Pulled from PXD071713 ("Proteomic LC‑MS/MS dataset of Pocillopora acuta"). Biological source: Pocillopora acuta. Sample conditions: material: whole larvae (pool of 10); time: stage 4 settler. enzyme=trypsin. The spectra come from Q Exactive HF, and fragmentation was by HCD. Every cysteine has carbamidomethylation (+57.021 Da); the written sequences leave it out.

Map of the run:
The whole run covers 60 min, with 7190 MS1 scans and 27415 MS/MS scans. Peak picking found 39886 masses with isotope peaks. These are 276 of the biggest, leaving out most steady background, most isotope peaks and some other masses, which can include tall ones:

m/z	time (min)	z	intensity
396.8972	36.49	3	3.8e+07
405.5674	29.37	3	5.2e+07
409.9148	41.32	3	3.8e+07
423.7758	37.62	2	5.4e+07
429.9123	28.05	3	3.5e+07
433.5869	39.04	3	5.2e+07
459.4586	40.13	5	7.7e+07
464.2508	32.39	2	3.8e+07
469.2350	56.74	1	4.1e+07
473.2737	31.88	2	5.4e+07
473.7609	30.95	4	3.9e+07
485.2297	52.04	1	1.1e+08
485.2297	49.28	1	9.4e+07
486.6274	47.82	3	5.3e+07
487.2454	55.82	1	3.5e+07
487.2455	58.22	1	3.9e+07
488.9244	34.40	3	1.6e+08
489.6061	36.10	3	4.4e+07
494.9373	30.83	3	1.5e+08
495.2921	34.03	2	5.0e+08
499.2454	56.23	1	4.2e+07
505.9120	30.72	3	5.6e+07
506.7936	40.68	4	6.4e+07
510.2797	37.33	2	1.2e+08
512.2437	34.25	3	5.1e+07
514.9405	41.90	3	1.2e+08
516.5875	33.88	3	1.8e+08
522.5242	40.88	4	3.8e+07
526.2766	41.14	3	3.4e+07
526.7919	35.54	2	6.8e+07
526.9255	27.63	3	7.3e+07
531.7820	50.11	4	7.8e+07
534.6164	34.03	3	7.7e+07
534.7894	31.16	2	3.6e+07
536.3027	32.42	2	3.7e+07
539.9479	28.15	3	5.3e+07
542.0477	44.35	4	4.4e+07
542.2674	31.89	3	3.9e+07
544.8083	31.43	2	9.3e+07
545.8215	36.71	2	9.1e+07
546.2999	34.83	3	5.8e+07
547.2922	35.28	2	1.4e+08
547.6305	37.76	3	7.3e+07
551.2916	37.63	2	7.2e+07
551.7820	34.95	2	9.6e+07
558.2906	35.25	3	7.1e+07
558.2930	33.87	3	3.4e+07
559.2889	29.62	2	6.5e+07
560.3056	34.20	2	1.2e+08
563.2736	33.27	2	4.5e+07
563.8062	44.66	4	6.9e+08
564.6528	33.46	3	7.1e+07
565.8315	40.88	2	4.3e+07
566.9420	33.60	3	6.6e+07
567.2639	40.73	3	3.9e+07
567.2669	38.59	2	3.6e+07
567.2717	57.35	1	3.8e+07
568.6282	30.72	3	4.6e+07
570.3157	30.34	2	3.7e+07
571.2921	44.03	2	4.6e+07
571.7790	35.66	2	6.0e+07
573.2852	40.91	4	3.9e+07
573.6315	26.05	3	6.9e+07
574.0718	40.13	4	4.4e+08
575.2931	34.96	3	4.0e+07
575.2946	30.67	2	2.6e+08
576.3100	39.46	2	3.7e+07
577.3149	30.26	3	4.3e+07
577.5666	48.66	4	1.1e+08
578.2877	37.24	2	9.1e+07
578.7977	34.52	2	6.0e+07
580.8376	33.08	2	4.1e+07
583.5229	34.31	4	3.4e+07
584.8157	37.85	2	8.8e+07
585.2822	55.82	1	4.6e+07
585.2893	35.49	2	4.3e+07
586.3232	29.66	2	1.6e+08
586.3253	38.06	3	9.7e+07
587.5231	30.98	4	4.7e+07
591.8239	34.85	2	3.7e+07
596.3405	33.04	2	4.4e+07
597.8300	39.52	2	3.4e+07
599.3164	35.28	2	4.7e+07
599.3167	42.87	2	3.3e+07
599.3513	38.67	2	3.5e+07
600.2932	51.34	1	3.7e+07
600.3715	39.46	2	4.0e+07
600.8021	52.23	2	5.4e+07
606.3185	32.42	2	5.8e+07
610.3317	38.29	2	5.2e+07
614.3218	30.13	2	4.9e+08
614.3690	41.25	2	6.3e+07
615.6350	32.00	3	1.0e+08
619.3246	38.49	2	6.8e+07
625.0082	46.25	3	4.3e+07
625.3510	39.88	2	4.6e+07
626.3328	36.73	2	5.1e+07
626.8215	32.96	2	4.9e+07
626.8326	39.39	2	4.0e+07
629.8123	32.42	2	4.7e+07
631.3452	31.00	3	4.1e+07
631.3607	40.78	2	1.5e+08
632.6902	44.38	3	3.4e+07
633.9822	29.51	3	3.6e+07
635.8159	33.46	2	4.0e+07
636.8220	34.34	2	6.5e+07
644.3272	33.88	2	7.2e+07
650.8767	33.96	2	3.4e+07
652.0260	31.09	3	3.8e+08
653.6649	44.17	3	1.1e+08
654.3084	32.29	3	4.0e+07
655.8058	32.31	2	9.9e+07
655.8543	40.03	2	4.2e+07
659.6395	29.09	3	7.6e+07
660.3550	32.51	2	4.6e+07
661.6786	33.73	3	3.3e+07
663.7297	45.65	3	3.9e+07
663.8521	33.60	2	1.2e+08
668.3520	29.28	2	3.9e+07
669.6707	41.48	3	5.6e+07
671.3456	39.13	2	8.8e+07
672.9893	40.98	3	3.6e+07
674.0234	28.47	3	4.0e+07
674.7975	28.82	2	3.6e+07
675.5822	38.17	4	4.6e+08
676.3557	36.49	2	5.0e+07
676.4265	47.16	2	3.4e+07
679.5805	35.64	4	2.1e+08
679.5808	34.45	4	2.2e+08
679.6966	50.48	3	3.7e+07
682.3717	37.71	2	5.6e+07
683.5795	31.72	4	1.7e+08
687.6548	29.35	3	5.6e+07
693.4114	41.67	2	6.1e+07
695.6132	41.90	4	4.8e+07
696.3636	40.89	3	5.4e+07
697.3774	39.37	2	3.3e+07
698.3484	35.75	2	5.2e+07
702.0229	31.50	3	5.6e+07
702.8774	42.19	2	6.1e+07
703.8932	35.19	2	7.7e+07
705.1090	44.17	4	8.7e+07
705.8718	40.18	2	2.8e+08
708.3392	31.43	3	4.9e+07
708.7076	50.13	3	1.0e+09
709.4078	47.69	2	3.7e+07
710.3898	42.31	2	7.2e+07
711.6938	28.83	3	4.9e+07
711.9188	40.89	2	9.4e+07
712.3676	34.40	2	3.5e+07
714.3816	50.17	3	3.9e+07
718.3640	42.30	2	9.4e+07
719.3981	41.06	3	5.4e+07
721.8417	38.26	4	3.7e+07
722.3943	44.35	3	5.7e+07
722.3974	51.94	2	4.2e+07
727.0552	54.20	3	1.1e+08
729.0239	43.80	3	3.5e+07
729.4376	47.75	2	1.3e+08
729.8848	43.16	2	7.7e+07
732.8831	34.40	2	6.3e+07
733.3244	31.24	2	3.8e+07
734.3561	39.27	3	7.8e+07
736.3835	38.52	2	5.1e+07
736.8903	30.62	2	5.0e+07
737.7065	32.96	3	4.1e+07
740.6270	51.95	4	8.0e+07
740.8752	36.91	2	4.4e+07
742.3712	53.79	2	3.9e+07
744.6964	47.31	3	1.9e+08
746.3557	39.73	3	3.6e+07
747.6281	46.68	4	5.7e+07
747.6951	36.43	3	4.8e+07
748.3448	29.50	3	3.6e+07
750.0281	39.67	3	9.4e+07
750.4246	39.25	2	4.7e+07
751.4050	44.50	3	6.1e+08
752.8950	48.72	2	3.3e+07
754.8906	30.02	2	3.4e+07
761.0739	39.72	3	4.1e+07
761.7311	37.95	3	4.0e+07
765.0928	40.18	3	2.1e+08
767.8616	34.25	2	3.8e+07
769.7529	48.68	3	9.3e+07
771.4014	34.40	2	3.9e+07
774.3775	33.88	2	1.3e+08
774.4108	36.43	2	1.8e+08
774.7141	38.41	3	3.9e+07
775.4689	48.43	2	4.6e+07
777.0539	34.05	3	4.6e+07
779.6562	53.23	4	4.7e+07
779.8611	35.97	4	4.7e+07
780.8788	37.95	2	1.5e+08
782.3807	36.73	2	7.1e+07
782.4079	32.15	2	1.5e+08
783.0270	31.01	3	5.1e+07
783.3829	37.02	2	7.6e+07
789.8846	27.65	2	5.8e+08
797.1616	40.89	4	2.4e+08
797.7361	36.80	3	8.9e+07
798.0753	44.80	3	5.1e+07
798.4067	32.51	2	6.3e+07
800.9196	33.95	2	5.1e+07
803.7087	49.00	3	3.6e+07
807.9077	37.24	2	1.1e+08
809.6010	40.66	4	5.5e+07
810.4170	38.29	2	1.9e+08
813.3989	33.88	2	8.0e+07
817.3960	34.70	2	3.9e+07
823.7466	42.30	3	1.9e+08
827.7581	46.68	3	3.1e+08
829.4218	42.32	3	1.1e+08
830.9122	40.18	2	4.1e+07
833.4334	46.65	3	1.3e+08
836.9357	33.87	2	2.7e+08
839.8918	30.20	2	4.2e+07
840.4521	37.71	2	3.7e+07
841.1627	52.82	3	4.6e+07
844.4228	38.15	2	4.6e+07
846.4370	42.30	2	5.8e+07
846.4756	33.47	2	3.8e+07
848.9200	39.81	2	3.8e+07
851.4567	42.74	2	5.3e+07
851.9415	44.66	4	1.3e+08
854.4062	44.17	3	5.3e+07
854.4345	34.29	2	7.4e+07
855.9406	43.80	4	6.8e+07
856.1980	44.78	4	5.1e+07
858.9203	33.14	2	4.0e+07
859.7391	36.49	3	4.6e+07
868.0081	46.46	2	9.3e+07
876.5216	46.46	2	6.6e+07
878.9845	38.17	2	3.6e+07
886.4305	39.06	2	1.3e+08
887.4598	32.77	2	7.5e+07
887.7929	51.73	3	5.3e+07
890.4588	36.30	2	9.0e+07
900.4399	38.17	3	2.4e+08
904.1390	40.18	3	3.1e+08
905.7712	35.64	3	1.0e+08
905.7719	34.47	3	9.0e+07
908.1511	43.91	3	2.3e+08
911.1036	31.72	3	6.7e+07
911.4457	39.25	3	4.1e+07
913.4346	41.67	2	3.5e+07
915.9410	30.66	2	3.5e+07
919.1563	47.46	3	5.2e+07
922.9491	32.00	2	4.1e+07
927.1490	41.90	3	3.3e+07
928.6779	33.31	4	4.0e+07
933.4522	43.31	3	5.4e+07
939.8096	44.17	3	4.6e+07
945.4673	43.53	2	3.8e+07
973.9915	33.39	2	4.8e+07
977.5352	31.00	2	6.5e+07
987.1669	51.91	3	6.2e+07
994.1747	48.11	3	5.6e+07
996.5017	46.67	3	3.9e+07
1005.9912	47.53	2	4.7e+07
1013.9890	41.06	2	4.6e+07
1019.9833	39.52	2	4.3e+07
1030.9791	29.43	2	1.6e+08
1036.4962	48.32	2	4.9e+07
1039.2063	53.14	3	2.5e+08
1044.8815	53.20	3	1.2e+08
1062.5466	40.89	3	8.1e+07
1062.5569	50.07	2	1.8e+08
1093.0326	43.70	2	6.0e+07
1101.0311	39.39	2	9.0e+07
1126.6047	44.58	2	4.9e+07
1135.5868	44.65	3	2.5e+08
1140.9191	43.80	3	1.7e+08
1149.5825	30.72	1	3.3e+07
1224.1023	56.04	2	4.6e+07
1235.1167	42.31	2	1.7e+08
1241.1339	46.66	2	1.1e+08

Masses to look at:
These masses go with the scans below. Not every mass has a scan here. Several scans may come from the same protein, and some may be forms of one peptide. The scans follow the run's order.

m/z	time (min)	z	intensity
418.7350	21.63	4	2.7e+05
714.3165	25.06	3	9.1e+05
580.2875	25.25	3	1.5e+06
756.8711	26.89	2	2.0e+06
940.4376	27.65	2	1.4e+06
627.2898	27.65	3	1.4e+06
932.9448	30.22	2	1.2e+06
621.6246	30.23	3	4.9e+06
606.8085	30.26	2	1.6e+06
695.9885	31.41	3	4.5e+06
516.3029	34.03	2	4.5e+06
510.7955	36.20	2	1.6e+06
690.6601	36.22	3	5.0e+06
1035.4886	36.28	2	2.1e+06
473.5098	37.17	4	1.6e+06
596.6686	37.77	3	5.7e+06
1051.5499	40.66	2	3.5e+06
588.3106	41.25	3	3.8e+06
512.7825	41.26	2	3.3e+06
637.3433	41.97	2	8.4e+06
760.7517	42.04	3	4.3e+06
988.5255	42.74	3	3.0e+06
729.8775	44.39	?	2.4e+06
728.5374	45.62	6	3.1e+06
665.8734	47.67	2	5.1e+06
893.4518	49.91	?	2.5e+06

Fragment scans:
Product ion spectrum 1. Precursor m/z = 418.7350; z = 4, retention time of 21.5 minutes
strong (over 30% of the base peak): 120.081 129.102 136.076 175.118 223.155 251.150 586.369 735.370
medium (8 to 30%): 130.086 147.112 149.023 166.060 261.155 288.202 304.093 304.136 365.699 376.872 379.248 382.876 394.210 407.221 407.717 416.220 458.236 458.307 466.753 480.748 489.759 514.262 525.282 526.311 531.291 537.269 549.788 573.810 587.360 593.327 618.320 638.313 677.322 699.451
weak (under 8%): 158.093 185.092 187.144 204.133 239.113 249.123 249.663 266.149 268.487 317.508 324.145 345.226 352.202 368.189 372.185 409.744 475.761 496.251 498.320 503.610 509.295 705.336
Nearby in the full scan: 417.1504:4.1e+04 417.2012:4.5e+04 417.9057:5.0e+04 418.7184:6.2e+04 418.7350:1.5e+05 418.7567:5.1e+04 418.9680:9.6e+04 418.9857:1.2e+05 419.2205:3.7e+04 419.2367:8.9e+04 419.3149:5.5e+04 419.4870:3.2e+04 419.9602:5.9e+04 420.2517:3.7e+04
Proposed peptide: FKLHPSVKPTFEGGK
How sure: confident, 99%
Other contenders: none close
Fragment matches: 120.081 [Imm-F] | 129.102 [y1-18] | 735.370 [y7] | 573.810 [y11(2+)] | 382.876 [y11(3+)] | 261.155 [y3] | 526.311 [b4] | 147.112 [y1] | 130.086 [y1-17] | 638.313 [y6] | 537.269 [y5] | 525.282 [y10(2+)] | 498.320 [a4] | 509.295 [b4-17] | 204.133 [y2] | 368.189 [y7(2+)] | 372.185 [y4-18]

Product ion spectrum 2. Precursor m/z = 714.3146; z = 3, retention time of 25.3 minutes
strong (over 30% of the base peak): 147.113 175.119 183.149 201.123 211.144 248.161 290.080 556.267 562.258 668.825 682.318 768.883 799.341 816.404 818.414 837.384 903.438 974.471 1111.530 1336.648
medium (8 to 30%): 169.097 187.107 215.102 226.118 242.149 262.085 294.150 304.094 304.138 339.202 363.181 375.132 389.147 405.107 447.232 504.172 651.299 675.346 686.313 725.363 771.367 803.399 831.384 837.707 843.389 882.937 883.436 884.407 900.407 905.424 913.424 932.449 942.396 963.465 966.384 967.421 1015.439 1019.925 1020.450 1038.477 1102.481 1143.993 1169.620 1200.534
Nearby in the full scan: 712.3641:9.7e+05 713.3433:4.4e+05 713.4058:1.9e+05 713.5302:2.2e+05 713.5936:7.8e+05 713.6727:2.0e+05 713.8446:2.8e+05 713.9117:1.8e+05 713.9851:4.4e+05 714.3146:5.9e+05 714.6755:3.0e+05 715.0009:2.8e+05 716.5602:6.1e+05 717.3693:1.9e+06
Proposed peptide: YFKDNMPAASDEYNSIM[Oxidation]K via the M+1 peak
How sure: probable, 90%
Other contenders: none close
Fragment matches: 799.341 [b6] | 147.113 [y1] | 771.367 [y6] | 967.421 [b8] | 294.150 [y2] | 1038.477 [b9] | 1015.439 [y8] | 1102.481 [y9] | 900.407 [y7] | 1020.450 [b9-18]

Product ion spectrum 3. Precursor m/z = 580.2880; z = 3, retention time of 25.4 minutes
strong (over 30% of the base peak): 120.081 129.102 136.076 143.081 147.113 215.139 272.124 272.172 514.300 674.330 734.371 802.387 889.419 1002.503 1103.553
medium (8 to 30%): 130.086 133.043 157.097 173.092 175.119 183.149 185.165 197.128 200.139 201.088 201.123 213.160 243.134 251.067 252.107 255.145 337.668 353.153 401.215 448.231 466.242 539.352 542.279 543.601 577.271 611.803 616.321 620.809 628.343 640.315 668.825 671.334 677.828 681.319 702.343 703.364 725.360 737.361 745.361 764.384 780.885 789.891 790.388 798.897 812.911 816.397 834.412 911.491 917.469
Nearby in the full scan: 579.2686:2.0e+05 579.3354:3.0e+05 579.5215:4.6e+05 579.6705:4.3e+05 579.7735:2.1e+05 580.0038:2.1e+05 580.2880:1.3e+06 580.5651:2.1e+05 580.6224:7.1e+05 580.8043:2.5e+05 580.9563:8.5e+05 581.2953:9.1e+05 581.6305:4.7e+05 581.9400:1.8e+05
Proposed peptide: AAEIGGHTLSGACLEPR
How sure: confident, 99%
Other contenders: none close
Fragment matches: 272.172 [y2] | 889.419 [y8] | 143.081 [b2] | 1103.553 [y10] | 674.330 [y5] | 272.124 [b3] | 1002.503 [y9] | 802.387 [y7] | 514.300 [y4] | 215.139 [internal TL] | 734.371 [y14(2+)] | 668.825 [y13-18(2+)] | 175.119 [y1] | 677.828 [y13(2+)] | 798.897 [y15(2+)] | 790.388 [y15-18(2+) 13C] | 725.360 [y14-18(2+)] | 789.891 [y15-18(2+)] | 401.215 [y3] | 745.361 [y6] | 133.043 [Imm-C(cam)] | 252.107 [internal GGH] | 201.088 [internal AE] | 834.412 [y16(2+)] | 611.803 [y11-18(2+)] | 197.128 [internal TL-18] | 255.145 [y2-17] | 337.668 [y5(2+)] | 201.123 [internal LS] | 243.134 [internal EI] | 173.092 [internal AE-28] | 640.315 [y12-18(2+)] | 620.809 [y11(2+)] | 737.361 [b8]

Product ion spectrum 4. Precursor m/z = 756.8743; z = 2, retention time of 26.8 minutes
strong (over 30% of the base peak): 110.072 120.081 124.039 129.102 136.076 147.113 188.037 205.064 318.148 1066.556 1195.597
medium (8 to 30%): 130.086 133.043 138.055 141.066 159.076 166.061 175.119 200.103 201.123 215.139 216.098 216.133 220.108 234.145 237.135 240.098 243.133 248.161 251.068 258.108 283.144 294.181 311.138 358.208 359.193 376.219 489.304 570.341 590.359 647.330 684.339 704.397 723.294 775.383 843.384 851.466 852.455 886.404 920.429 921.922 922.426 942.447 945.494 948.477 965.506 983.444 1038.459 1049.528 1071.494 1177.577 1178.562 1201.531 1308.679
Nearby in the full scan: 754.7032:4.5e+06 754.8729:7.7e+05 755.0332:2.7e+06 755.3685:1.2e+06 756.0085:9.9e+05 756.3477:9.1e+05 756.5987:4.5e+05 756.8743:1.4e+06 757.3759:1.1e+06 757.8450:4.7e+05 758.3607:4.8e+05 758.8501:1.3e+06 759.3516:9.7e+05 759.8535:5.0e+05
Proposed peptide: GM[Oxidation]LETNFNTLQTK
How sure: confident, 99%
Other contenders: none close
Fragment matches: 205.064 [b2] | 129.102 [y1-18] | 1066.556 [y9] | 120.081 [Imm-F] | 147.113 [y1] | 1195.597 [y10] | 318.148 [b3] | 965.506 [y8] | 248.161 [y2] | 1308.679 [y11] | 704.397 [y6] | 851.466 [y7] | 376.219 [y3] | 130.086 [y1-17] | 215.139 [internal TL] | 359.193 [y3-17] | 489.304 [y4] | 243.133 [internal LE] | 358.208 [y3-18] | 1177.577 [y10-18] | 1049.528 [y9-17] | 141.066 [b2-64] | 1178.562 [y10-17] | 216.098 [internal TN] | 948.477 [y8-17]

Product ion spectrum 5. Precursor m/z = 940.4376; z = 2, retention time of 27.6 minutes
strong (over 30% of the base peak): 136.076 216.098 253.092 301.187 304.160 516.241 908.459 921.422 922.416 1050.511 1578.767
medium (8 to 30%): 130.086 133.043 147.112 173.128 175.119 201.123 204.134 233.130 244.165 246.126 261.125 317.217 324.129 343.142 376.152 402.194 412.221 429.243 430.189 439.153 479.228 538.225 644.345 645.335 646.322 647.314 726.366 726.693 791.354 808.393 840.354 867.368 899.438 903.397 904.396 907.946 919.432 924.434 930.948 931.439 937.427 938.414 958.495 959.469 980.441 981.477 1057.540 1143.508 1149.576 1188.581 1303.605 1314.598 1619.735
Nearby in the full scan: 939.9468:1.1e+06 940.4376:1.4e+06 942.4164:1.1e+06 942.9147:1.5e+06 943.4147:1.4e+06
Proposed peptide: M[Oxidation]LDAEDMVNTVKPDER via the M+1 peak
How sure: confident, 99%
Other contenders: none close
Fragment matches: 516.241 [y4] | 304.160 [y2] | 958.495 [y8] | 644.345 [y5] | 726.366 [y6-17] | 175.119 [y1] | 233.130 [a2] | 1303.605 [y11] | 261.125 [b2] | 1188.581 [y10] | 376.152 [b3]

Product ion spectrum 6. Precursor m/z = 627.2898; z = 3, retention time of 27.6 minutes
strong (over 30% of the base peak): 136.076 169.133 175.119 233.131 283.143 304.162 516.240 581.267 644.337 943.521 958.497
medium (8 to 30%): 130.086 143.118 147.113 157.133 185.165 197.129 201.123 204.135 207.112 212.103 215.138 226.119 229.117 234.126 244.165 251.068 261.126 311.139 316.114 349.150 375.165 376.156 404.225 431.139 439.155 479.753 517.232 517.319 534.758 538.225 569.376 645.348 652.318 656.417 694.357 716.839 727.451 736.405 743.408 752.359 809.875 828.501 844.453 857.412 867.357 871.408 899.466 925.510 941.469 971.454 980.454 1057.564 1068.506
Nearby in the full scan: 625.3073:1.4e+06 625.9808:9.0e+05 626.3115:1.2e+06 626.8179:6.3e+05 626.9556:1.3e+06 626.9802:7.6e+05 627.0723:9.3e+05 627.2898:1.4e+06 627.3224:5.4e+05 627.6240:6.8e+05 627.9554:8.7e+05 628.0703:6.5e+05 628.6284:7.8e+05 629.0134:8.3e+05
Proposed peptide: M[Oxidation]LDAEDMVNTVKPDER via the M+1 peak
How sure: confident, 99%
Other contenders: none close
Fragment matches: 304.162 [y2] | 233.131 [a2] | 516.240 [y4] | 958.497 [y8] | 175.119 [y1] | 644.337 [y5] | 857.412 [y15-18(2+)] | 261.126 [b2] | 809.875 [y14(2+)] | 743.408 [y6] | 844.453 [y7] | 1057.564 [y9] | 652.318 [y11(2+)] | 197.129 [b2-64] | 752.359 [y13(2+)] | 376.156 [b3] | 941.469 [y8-17] | 479.753 [y8(2+)] | 716.839 [y12(2+)] | 431.139 [internal DAED] | 316.114 [internal DAE]

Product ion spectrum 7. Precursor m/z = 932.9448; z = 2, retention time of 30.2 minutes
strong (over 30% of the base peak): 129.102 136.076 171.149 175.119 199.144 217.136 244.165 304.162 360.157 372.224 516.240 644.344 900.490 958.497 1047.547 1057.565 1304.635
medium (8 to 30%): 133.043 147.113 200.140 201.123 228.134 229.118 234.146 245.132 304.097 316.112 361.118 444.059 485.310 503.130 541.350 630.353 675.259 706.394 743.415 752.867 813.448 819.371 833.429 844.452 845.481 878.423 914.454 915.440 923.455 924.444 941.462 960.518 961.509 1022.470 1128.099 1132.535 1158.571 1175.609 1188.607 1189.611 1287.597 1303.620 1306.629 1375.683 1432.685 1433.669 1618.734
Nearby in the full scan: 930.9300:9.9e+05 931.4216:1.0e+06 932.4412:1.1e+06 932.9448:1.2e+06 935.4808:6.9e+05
Proposed peptide: MLDAEDMVNTVKPDER via the M+2 peak
How sure: confident, 99%
Other contenders: none close
Fragment matches: 304.162 [y2] | 516.240 [y4] | 958.497 [y8] | 1304.635 [y11 13C] | 217.136 [a2] | 644.344 [y5] | 175.119 [y1] | 360.157 [b3] | 1057.565 [y9] | 1303.620 [y11] | 844.452 [y7] | 675.259 [b6] | 1189.611 [y10 13C] | 1188.607 [y10] | 1432.685 [y12] | 1618.734 [y14] | 245.132 [b2] | 316.112 [internal DAE] | 743.415 [y6] | 941.462 [y8-17]

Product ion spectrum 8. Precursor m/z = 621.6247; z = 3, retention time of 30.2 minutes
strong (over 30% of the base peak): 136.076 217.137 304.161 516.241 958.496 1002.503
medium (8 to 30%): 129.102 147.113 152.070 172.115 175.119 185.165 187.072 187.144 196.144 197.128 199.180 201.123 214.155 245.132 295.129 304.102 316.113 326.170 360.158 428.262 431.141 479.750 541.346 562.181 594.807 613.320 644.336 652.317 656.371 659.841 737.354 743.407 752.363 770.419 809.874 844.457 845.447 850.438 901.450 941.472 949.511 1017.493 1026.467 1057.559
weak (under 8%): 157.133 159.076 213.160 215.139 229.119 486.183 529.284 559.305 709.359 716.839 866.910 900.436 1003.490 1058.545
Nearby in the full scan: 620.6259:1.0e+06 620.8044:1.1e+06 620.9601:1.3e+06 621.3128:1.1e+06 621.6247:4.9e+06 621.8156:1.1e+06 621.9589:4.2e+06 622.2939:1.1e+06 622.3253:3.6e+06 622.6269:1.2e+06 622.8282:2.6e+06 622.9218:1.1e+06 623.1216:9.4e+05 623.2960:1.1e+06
Proposed peptide: MLDAEDMVNTVKPDER
How sure: confident, 99%
Other contenders: none close
Fragment matches: 217.137 [a2] | 304.161 [y2] | 958.496 [y8] | 516.241 [y4] | 809.874 [y14(2+)] | 644.336 [y5] | 175.119 [y1] | 844.457 [y7] | 1057.559 [y9] | 743.407 [y6] | 360.158 [b3] | 245.132 [b2] | 316.113 [internal DAE] | 431.141 [internal DAED] | 594.807 [y10(2+)] | 941.472 [y8-17] | 752.363 [y13(2+)] | 187.072 [internal DA] | 201.123 [internal TV] | 652.317 [y11(2+)] | 479.750 [y8(2+)] | 159.076 [internal DA-28] | 529.284 [y9(2+)] | 229.119 [internal LD] | 716.839 [y12(2+)]

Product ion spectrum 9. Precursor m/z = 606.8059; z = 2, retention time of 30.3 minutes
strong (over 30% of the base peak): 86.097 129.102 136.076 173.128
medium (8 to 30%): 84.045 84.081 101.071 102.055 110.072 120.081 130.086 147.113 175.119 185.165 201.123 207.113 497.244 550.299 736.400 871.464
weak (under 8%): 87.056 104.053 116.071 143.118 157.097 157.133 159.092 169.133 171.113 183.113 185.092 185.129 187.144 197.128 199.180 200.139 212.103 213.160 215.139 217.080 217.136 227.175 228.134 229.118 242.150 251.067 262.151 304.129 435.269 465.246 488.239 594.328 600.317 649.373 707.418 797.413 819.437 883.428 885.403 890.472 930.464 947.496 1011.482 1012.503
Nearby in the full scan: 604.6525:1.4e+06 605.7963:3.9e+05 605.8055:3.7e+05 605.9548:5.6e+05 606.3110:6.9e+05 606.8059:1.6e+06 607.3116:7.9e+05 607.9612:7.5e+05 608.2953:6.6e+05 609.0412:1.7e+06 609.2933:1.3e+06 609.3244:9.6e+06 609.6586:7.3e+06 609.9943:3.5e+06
Proposed peptide: SIQM[Oxidation]SVDFIR via the M+1 peak
How sure: confident, 98%
Other contenders: none close
Fragment matches: 86.097 [Imm-L/I] | 173.128 [a2] | 120.081 [Imm-F] | 175.119 [y1] | 101.071 [Imm-Q] | 84.045 [Imm-Q-17] | 201.123 [b2] | 736.400 [y6] | 497.244 [y8-18(2+)] | 550.299 [y4] | 819.437 [y7-64] | 947.496 [y8-64] | 435.269 [y3] | 104.053 [Imm-M] | 883.428 [y7] | 183.113 [b2-18] | 649.373 [y5] | 1011.482 [y8]

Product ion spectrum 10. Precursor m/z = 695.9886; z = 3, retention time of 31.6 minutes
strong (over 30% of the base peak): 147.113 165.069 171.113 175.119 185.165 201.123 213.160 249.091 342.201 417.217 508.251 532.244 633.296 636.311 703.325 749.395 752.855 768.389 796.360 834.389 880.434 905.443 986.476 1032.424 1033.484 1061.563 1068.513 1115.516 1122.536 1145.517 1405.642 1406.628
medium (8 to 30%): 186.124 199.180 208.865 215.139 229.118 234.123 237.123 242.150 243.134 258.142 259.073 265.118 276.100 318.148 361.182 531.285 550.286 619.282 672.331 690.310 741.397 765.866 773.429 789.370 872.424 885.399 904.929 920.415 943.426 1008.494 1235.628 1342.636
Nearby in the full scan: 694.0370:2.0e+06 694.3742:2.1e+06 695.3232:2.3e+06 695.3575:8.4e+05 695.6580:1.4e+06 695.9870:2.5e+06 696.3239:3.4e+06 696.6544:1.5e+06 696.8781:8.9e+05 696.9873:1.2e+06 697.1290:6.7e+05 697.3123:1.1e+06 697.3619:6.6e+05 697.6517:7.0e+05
Proposed peptide: AVM[Oxidation]TYVSSYYHAFTSSQK
How sure: confident, 99%
Other contenders: none close
Fragment matches: 905.443 [y8] | 703.325 [y12(2+)] | 147.113 [y1] | 171.113 [b2] | 768.389 [y7] | 1405.642 [y12] | 1068.513 [y9] | 752.855 [y13(2+)] | 834.389 [y14(2+)] | 318.148 [b3] | 550.286 [y5] | 690.310 [precursor-17(3+)] | 258.142 [y2-17]

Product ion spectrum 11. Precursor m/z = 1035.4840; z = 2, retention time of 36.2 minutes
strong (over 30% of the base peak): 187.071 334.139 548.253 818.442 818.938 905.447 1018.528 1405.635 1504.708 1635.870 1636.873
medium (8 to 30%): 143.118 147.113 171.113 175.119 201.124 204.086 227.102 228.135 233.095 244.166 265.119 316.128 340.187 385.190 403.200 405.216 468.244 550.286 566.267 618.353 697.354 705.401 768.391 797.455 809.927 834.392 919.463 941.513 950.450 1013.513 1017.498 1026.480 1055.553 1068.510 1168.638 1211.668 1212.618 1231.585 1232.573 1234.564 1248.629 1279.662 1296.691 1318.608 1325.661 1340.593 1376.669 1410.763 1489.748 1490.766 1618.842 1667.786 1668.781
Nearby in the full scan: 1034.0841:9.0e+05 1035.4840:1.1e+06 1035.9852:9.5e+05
Relative to scan 10, this peptide measures about 15.99 Da lighter. Shared peaks include that scan's b2, y1, y5, y7, y8, y9, y12 and y14(2+).
Proposed peptide: AVMTYVSSYYHAFTSSQK
How sure: confident, 99%
Other contenders: none close
Fragment matches: 1405.635 [y12] | 1504.708 [y13] | 905.447 [y8] | 548.253 [b5-18] | 697.354 [y6] | 171.113 [b2] | 385.190 [b4-18] | 1318.608 [y11] | 1068.510 [y9] | 147.113 [y1] | 768.391 [y7] | 1668.781 [y14 13C] | 403.200 [b4] | 550.286 [y5] | 1231.585 [y10] | 1667.786 [y14] | 143.118 [a2] | 1026.480 [precursor-18(2+)] | 566.267 [b5] | 834.392 [y14(2+)] | 950.450 [y16(2+)]

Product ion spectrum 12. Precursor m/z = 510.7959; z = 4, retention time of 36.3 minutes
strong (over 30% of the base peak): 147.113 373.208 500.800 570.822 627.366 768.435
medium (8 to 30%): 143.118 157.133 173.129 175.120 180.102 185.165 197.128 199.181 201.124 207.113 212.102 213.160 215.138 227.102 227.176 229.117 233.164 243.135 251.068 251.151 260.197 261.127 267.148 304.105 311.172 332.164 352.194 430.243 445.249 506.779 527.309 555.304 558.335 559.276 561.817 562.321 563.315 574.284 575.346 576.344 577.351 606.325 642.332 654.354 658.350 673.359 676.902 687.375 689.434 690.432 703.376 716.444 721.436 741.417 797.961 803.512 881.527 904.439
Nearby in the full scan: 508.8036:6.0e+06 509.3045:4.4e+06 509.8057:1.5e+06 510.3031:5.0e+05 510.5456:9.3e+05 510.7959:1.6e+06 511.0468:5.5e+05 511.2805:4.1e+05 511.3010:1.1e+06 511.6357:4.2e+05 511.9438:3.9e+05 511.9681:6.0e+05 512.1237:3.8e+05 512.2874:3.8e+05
Proposed peptide: LM[Oxidation]ALLEVISGERLPKPEK via the M+1 peak
How sure: confident, 99%
Other contenders: none close
Fragment matches: 570.822 [y10(2+)] | 627.366 [y11(2+)] | 373.208 [y3] | 147.113 [y1] | 768.435 [b7-18] | 332.164 [b3] | 445.249 [b4] | 741.417 [y13(2+)] | 676.902 [y12(2+)] | 527.309 [y9(2+)] | 687.375 [b6] | 558.335 [b5] | 797.961 [y14(2+)] | 197.128 [b2-64] | 261.127 [b2] | 562.321 [y10-18(2+) 13C] | 561.817 [y10-18(2+)]

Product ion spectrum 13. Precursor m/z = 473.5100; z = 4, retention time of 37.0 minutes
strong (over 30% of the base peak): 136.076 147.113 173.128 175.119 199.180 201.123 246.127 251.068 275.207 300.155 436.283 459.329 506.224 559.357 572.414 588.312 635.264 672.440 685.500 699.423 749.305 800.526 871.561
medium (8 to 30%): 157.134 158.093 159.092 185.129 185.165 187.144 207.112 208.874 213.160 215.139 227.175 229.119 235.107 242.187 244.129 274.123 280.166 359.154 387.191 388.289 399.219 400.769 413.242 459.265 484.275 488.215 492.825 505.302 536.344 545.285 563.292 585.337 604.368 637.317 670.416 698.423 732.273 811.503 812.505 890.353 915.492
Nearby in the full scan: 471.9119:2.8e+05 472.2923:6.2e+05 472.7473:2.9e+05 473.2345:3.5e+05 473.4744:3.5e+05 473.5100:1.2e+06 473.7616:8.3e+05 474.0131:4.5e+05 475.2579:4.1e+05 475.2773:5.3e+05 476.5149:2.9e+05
Proposed peptide: KDDFENASLADILALKK
How sure: confident, 99%
Other contenders: none close
Fragment matches: 871.561 [y8] | 459.329 [y4] | 506.224 [b4] | 800.526 [y7] | 572.414 [y5] | 436.283 [y8(2+)] | 147.113 [y1] | 275.207 [y2] | 588.312 [y16(3+)] | 635.264 [b5] | 749.305 [b6] | 685.500 [y6] | 300.155 [internal LAD] | 492.825 [y9(2+)] | 244.129 [b2] | 732.273 [b6-17] | 359.154 [b3] | 536.344 [y10(2+)] | 388.289 [y3] | 400.769 [y7(2+)] | 488.215 [b4-18] | 413.242 [internal LADI] | 890.353 [b8-17]

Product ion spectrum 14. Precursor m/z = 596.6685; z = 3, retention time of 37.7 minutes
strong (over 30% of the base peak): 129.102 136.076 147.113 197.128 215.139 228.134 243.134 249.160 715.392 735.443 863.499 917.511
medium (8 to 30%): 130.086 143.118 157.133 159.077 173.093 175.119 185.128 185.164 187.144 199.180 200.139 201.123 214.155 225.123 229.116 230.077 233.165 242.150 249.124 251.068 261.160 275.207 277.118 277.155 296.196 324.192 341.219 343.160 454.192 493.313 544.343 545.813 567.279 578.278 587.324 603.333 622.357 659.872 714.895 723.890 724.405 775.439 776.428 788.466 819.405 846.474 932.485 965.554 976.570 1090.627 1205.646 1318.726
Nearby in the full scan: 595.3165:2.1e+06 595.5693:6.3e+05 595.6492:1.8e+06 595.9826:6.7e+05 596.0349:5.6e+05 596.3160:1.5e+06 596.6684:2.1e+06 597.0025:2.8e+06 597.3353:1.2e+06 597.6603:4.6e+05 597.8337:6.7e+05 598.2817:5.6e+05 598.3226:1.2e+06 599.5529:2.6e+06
Proposed peptide: ELVQLDNLQLEFAKK
How sure: confident, 99%
Other contenders: none close
Fragment matches: 215.139 [a2] | 129.102 [y1-18] | 715.392 [y12-17(2+)] | 243.134 [b2] | 228.134 [internal VQ] | 735.443 [y6] | 147.113 [y1] | 863.499 [y7] | 249.124 [internal EF-28] | 714.895 [y12-18(2+)] | 493.313 [y4] | 659.872 [y11(2+)] | 225.123 [b2-18] | 1205.646 [y10] | 622.357 [y5] | 130.086 [y1-17] | 341.219 [internal LVQ] | 277.118 [internal EF] | 201.123 [internal LD-28] | 846.474 [y7-17] | 200.139 [internal AK] | 1318.726 [y11] | 214.155 [internal QL-28] | 343.160 [internal LDN] | 723.890 [y12(2+)] | 230.077 [internal DN] | 242.150 [internal QL] | 603.333 [y10(2+)] | 275.207 [y2] | 324.192 [b3-18] | 229.116 [internal LD] | 1090.627 [y9] | 976.570 [y8] | 545.813 [y9(2+)]

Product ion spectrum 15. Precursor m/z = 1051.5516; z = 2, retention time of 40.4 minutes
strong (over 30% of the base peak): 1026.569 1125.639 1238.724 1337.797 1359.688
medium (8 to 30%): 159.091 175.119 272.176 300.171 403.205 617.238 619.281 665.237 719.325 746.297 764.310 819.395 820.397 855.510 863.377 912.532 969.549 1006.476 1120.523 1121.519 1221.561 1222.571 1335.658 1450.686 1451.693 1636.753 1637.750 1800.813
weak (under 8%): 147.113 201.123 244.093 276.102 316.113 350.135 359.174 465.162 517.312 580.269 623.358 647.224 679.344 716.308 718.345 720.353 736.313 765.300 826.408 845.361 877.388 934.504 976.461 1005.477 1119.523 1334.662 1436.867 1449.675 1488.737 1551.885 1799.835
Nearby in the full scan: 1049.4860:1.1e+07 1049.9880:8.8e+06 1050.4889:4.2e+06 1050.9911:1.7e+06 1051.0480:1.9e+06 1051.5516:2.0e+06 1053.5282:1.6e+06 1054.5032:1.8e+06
Proposed peptide: FSDEADVVIVGGGPAGLSAAIR via the M+1 peak
How sure: confident, 99%
Other contenders: none close
Fragment matches: 1026.569 [y12] | 1125.639 [y13] | 1238.724 [y14] | 1337.797 [y15] | 969.549 [y11] | 764.310 [b7] | 175.119 [y1] | 665.237 [b6] | 863.377 [b8] | 855.510 [y9] | 912.532 [y10] | 746.297 [b7-18] | 976.461 [b9] | 350.135 [b3] | 316.113 [internal DEA] | 1551.885 [y17] | 517.312 [y5] | 736.313 [a7] | 1436.867 [y16] | 201.123 [internal LS] | 845.361 [b8-18]

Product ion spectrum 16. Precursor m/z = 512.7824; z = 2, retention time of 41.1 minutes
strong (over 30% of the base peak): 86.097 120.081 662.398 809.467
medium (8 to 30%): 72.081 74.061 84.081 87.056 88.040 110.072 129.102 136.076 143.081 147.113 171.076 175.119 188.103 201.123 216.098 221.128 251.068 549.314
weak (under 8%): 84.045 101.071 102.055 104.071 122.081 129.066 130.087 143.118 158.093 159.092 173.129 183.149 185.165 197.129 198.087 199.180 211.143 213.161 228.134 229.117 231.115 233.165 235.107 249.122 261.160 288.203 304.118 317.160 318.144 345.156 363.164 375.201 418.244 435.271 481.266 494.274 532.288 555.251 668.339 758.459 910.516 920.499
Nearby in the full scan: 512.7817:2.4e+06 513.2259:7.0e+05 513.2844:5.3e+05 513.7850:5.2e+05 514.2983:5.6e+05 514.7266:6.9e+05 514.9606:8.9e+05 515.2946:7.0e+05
Proposed peptide: NTFLNFLR
How sure: confident, 99%
Other contenders: none close
Fragment matches: 86.097 [Imm-L/I] | 120.081 [Imm-F] | 662.398 [y5] | 809.467 [y6] | 549.314 [y4] | 188.103 [a2] | 175.119 [y1] | 216.098 [b2] | 74.061 [Imm-T] | 87.056 [a1] | 221.128 [internal TF-28] | 435.271 [y3] | 198.087 [b2-18] | 345.156 [b3-18] | 233.165 [internal FL-28] | 532.288 [y4-17] | 375.201 [internal FLN] | 288.203 [y2] | 363.164 [b3] | 249.122 [internal TF] | 228.134 [internal LN] | 231.115 [internal TF-18] | 418.244 [y3-17] | 910.516 [y7] | 158.093 [y1-17] | 261.160 [internal FL]

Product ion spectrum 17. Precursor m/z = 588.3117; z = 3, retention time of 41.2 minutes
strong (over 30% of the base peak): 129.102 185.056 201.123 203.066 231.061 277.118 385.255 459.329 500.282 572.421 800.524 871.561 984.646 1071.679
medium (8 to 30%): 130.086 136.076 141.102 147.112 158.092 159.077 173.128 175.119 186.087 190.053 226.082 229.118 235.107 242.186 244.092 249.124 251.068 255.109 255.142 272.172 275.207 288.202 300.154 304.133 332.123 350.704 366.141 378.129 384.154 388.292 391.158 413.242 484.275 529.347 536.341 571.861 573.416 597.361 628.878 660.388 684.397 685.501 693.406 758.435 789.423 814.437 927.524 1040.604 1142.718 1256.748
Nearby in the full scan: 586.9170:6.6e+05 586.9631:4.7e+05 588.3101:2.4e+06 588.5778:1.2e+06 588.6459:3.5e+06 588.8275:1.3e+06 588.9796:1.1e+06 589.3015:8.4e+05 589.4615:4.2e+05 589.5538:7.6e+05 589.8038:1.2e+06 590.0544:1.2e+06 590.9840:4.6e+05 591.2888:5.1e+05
Relative to scan 13, the neutral mass is about 128.10 Da lighter. Recurring here: that scan's y1, y2, y3, y4, y6, y7, y8 and y10(2+). Shifted by that mass: scan 13's b3 to 231.061 (b2 here), b4 to 378.129 (b3 here).
Proposed peptide: DDFENASLADILALKK
How sure: confident, 99%
Other contenders: none close
Fragment matches: 871.561 [y8] | 129.102 [y1-18] | 1071.679 [y10] | 231.061 [b2] | 203.066 [a2] | 800.524 [y7] | 984.646 [y9] | 277.118 [internal FE] | 201.123 [internal SL] | 459.329 [y4] | 173.128 [internal SL-28] | 249.124 [internal FE-28] | 685.501 [y6] | 147.112 [y1] | 275.207 [y2] | 186.087 [internal NA] | 536.341 [y10(2+)] | 684.397 [y13-18(2+)] | 388.292 [y3] | 158.092 [internal NA-28] | 628.878 [y12(2+)] | 1142.718 [y11] | 229.118 [internal DI] | 571.861 [y11(2+)] | 244.092 [internal EN] | 130.086 [y1-17] | 391.158 [internal FEN] | 242.186 [internal LK] | 226.082 [internal EN-18] | 413.242 [internal LADI] | 693.406 [y13(2+)] | 378.129 [b3] | 1256.748 [y12] | 159.077 [internal AS] | 300.154 [internal LAD]

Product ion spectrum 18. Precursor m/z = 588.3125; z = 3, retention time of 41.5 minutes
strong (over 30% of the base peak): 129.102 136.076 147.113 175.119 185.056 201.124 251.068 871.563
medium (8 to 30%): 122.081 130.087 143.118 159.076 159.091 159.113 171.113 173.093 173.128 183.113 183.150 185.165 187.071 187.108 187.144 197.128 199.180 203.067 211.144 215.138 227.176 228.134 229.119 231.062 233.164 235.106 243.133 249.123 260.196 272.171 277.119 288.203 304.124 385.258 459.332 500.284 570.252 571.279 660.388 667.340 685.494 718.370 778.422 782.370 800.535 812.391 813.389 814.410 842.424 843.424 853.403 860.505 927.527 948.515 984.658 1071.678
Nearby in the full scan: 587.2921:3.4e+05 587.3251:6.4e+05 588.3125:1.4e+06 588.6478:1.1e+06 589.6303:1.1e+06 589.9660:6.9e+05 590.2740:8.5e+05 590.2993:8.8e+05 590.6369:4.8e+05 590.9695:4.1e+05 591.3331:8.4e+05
Same precursor as scan 17 and at about the same time. The peaks in common include scan 17's b2, y1, y4, y6, y7, y8, y9 and y10.
Proposed peptide: DDFENASLADILALKK
How sure: confident, 99%
Other contenders: none close
Fragment matches: 129.102 [y1-18] | 871.563 [y8] | 147.113 [y1] | 231.062 [b2] | 203.067 [a2] | 130.087 [y1-17] | 1071.678 [y10] | 800.535 [y7] | 984.658 [y9] | 459.332 [y4] | 685.494 [y6]

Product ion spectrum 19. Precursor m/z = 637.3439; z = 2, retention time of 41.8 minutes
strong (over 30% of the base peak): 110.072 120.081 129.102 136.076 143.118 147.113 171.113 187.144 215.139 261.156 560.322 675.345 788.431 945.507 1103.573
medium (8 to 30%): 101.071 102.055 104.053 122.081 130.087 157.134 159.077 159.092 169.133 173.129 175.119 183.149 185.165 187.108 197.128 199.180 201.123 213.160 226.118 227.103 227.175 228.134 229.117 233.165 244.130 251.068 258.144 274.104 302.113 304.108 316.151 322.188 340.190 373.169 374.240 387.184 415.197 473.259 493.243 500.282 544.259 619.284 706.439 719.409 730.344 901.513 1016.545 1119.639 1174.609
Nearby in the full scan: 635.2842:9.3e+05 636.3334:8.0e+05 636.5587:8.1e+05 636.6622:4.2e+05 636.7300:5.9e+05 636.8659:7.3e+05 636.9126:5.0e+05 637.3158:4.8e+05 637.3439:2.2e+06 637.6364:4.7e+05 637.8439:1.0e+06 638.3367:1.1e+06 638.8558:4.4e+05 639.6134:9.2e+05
Proposed peptide: VASDLLDWINK
How sure: confident, 99%
Other contenders: none close
Fragment matches: 129.102 [y1-18] | 143.118 [a2] | 171.113 [b2] | 1103.573 [y9] | 261.156 [y2] | 788.431 [y6] | 675.345 [y5] | 147.113 [y1] | 560.322 [y4] | 159.092 [Imm-W] | 130.087 [y1-17] | 1174.609 [y10] | 901.513 [y7] | 316.151 [internal SDL] | 374.240 [y3] | 415.197 [internal LDW] | 1016.545 [y8] | 373.169 [b4] | 258.144 [b3] | 387.184 [internal ASDL] | 274.104 [internal ASD] | 244.130 [y2-17]

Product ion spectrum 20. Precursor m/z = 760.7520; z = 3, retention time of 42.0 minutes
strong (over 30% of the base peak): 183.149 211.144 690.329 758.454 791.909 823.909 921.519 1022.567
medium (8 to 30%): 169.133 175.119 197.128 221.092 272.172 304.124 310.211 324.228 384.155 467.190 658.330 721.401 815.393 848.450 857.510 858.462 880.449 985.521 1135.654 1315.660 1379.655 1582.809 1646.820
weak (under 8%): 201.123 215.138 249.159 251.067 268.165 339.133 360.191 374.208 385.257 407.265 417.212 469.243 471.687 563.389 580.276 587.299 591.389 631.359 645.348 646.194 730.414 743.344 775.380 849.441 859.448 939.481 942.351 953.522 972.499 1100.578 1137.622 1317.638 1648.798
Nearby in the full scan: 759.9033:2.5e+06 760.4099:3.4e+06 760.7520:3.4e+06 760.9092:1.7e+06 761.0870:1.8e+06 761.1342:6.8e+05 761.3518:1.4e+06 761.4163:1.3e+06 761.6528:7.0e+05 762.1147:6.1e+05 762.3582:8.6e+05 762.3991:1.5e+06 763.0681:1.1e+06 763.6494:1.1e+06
Proposed peptide: IPVPILPGLPM[Oxidation]YNHGNYIVR via the M+1 peak
How sure: probable, 95%
Other contenders: none close
Fragment matches: 211.144 [b2] | 823.909 [y14(2+)] | 183.149 [a2] | 690.329 [y11(2+)] | 791.909 [y14-64(2+)] | 324.228 [internal PIL] | 1379.655 [y11] | 880.449 [y15(2+)] | 658.330 [y11-64(2+)] | 175.119 [y1] | 1315.660 [y11-64] | 310.211 [b3] | 1646.820 [y14] | 721.401 [y6] | 1582.809 [y14-64] | 985.521 [y17(2+)] | 848.450 [y15-64(2+)] | 815.393 [y14-17(2+)] | 858.462 [y7] | 268.165 [internal LPG] | 591.389 [internal PILPGL] | 972.499 [y8] | 953.522 [y17-64(2+)] | 775.380 [y13(2+)] | 407.265 [b4]

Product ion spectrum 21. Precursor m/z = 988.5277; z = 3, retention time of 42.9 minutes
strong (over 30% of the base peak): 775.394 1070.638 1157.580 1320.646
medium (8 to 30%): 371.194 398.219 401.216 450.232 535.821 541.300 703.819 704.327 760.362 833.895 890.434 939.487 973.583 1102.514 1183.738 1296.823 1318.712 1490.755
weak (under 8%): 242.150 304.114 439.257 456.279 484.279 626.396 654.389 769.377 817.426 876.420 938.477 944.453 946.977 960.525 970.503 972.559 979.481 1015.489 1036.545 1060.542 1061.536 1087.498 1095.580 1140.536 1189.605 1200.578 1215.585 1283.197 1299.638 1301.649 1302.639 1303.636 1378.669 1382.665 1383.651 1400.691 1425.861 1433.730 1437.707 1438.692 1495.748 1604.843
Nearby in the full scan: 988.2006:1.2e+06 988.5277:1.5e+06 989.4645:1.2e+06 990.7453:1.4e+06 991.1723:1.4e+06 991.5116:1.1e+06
Proposed peptide: not identified
A peptide near this m/z would explain some peaks: GIAELGIYPAVDPLDSTSR [z=2] - 242.150 [b3] | 371.194 [b4] | 450.232 [y4] | 484.279 [b5] | 541.300 [b6] | 775.394 [y7] | 1157.580 [y11] | 1320.646 [y12] | 1433.730 [y13] | 1490.755 [y14]

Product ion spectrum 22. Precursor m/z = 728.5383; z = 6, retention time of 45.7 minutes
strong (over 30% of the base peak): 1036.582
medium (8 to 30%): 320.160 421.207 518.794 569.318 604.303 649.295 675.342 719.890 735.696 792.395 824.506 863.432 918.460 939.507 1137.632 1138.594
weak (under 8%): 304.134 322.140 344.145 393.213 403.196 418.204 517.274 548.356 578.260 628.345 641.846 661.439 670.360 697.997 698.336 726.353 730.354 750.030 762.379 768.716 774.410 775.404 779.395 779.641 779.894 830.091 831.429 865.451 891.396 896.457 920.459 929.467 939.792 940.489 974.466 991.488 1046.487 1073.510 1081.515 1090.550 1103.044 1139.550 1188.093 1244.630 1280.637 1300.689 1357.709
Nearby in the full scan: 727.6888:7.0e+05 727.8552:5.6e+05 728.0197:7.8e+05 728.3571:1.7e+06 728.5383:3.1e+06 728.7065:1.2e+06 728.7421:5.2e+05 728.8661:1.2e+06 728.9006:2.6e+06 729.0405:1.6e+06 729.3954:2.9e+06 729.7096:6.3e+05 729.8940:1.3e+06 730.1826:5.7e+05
Proposed peptide: KHEAFESDLAAHQDRVEQIVAIAQELNALGYSGVASVNER via the M+1 peak
How sure: probable, 85%
Other contenders: another sequence or form - unlikely, 15%
Fragment matches: 675.342 [y6] | 792.395 [b21(3+)] | 604.303 [y5] | 421.207 [internal LGYS] | 735.696 [b19(3+)] | 918.460 [y9] | 768.716 [b20(3+)] | 831.429 [y8] | 698.336 [b18(3+) 13C] | 1188.093 [b21(2+)] | 517.274 [y4] | 418.204 [y3] | 697.997 [b18(3+)] | 830.091 [b22(3+)] | 775.404 [y15(2+)] | 1103.044 [b19(2+)] | 1244.630 [b22(2+)] | 1046.487 [b18(2+)] | 774.410 [y7] | 896.457 [b24(3+)] | 1081.515 [y10]

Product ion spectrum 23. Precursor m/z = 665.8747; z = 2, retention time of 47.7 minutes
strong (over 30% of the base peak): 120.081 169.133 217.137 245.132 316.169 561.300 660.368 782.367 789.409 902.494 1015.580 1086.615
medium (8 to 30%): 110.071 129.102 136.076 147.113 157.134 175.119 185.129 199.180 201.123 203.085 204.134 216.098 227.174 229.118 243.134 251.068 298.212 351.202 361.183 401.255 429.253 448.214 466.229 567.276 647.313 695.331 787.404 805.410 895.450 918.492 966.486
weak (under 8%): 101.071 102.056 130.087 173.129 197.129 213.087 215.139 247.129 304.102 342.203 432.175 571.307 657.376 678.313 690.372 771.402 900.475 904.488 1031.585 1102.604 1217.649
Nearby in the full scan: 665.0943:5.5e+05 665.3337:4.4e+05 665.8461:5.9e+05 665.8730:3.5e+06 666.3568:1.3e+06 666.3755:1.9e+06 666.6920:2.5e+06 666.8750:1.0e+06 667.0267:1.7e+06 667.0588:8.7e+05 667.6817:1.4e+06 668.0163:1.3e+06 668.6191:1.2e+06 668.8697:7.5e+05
Proposed peptide: LMALLEVISGER
How sure: confident, 99%
Other contenders: none close
Fragment matches: 902.494 [y8] | 789.409 [y7] | 316.169 [b3] | 1086.615 [y10] | 245.132 [b2] | 217.137 [a2] | 660.368 [y6] | 1015.580 [y9] | 561.300 [y5] | 448.214 [y4] | 175.119 [y1] | 201.123 [internal IS] | 157.134 [internal AL-28] | 429.253 [b4] | 185.129 [internal AL] | 401.255 [a4] | 298.212 [internal ALL] | 243.134 [internal LE] | 361.183 [y3] | 227.174 [internal LL] | 199.180 [internal LL-28] | 229.118 [internal EV] | 203.085 [internal MA] | 1217.649 [y11] | 215.139 [internal LE-28] | 342.203 [internal LEV] | 173.129 [internal IS-28] | 771.402 [y7-18] | 102.056 [Imm-E]

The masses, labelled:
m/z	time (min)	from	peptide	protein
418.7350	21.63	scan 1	FKLHPSVKPTFEGGK	Electron transfer flavoprotein-ubiquinone oxidoreductase (A0A3M6UQF6)
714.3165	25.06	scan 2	YFKDNMPAASDEYNSIM[Oxidation]K via the M+1 peak	a variant or close relative of Alpha-actinin (A0AAU9XEW0)
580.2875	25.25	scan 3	AAEIGGHTLSGACLEPR	Electron transfer flavoprotein-ubiquinone oxidoreductase (A0A3M6UQF6)
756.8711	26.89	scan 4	GM[Oxidation]LETNFNTLQTK	Alpha-actinin (A0AAU9XEW0)
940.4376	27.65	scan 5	M[Oxidation]LDAEDMVNTVKPDER via the M+1 peak	Alpha-actinin (A0AAU9XEW0)
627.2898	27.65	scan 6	M[Oxidation]LDAEDMVNTVKPDER via the M+1 peak	Alpha-actinin (A0AAU9XEW0)
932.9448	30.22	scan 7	MLDAEDMVNTVKPDER via the M+2 peak	Alpha-actinin (A0AAU9XEW0)
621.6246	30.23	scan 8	MLDAEDMVNTVKPDER	Alpha-actinin (A0AAU9XEW0)
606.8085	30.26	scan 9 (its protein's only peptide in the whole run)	SIQM[Oxidation]SVDFIR via the M+1 peak	Hypoxanthine phosphoribosyltransferase (A0A3M6TC76) (rests on one peptide)
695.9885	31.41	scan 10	AVM[Oxidation]TYVSSYYHAFTSSQK	Alpha-actinin (A0AAU9XEW0)
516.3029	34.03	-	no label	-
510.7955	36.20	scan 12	LM[Oxidation]ALLEVISGERLPKPEK via the M+1 peak	Alpha-actinin (A0AAU9XEW0)
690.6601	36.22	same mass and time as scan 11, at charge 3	AVMTYVSSYYHAFTSSQK	Alpha-actinin (A0AAU9XEW0)
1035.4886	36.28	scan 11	AVMTYVSSYYHAFTSSQK	Alpha-actinin (A0AAU9XEW0)
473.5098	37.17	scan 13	KDDFENASLADILALKK	Alpha-actinin (A0AAU9XEW0)
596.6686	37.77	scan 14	ELVQLDNLQLEFAKK	a variant or close relative of Alpha-actinin (A0AAU9XEW0)
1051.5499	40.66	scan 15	FSDEADVVIVGGGPAGLSAAIR via the M+1 peak	Electron transfer flavoprotein-ubiquinone oxidoreductase (A0A3M6UQF6)
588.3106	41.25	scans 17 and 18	DDFENASLADILALKK	Alpha-actinin (A0AAU9XEW0)
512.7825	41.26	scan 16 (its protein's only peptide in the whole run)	NTFLNFLR	Uncharacterized protein (A0A3M6UTE9) (rests on one peptide)
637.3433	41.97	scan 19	VASDLLDWINK	Alpha-actinin (A0AAU9XEW0)
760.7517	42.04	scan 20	IPVPILPGLPM[Oxidation]YNHGNYIVR via the M+1 peak	Electron transfer flavoprotein-ubiquinone oxidoreductase (A0A3M6UQF6)
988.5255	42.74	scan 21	no label	-
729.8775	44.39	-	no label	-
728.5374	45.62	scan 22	KHEAFESDLAAHQDRVEQIVAIAQELNALGYSGVASVNER via the M+1 peak	Alpha-actinin (A0AAU9XEW0)
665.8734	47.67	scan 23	LMALLEVISGER	Alpha-actinin (A0AAU9XEW0)
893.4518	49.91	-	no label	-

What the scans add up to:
- Scans 1, 3, 15 and 20: 4 peptides of Electron transfer flavoprotein-ubiquinone oxidoreductase (pdam_00009535, A0A3M6UQF6, Pocillopora damicornis). These scans cover residues 57-78, 98-114, 148-167 and 313-327 of its 587 residues.
- Scans 2, 4, 5, 6, 7, 8, 10, 11, 12, 13, 14, 17, 18, 19, 22 and 23: 11 peptides of Alpha-actinin (PMEA_00022629, A0AAU9XEW0, Pocillopora meandrina) or of its close relatives.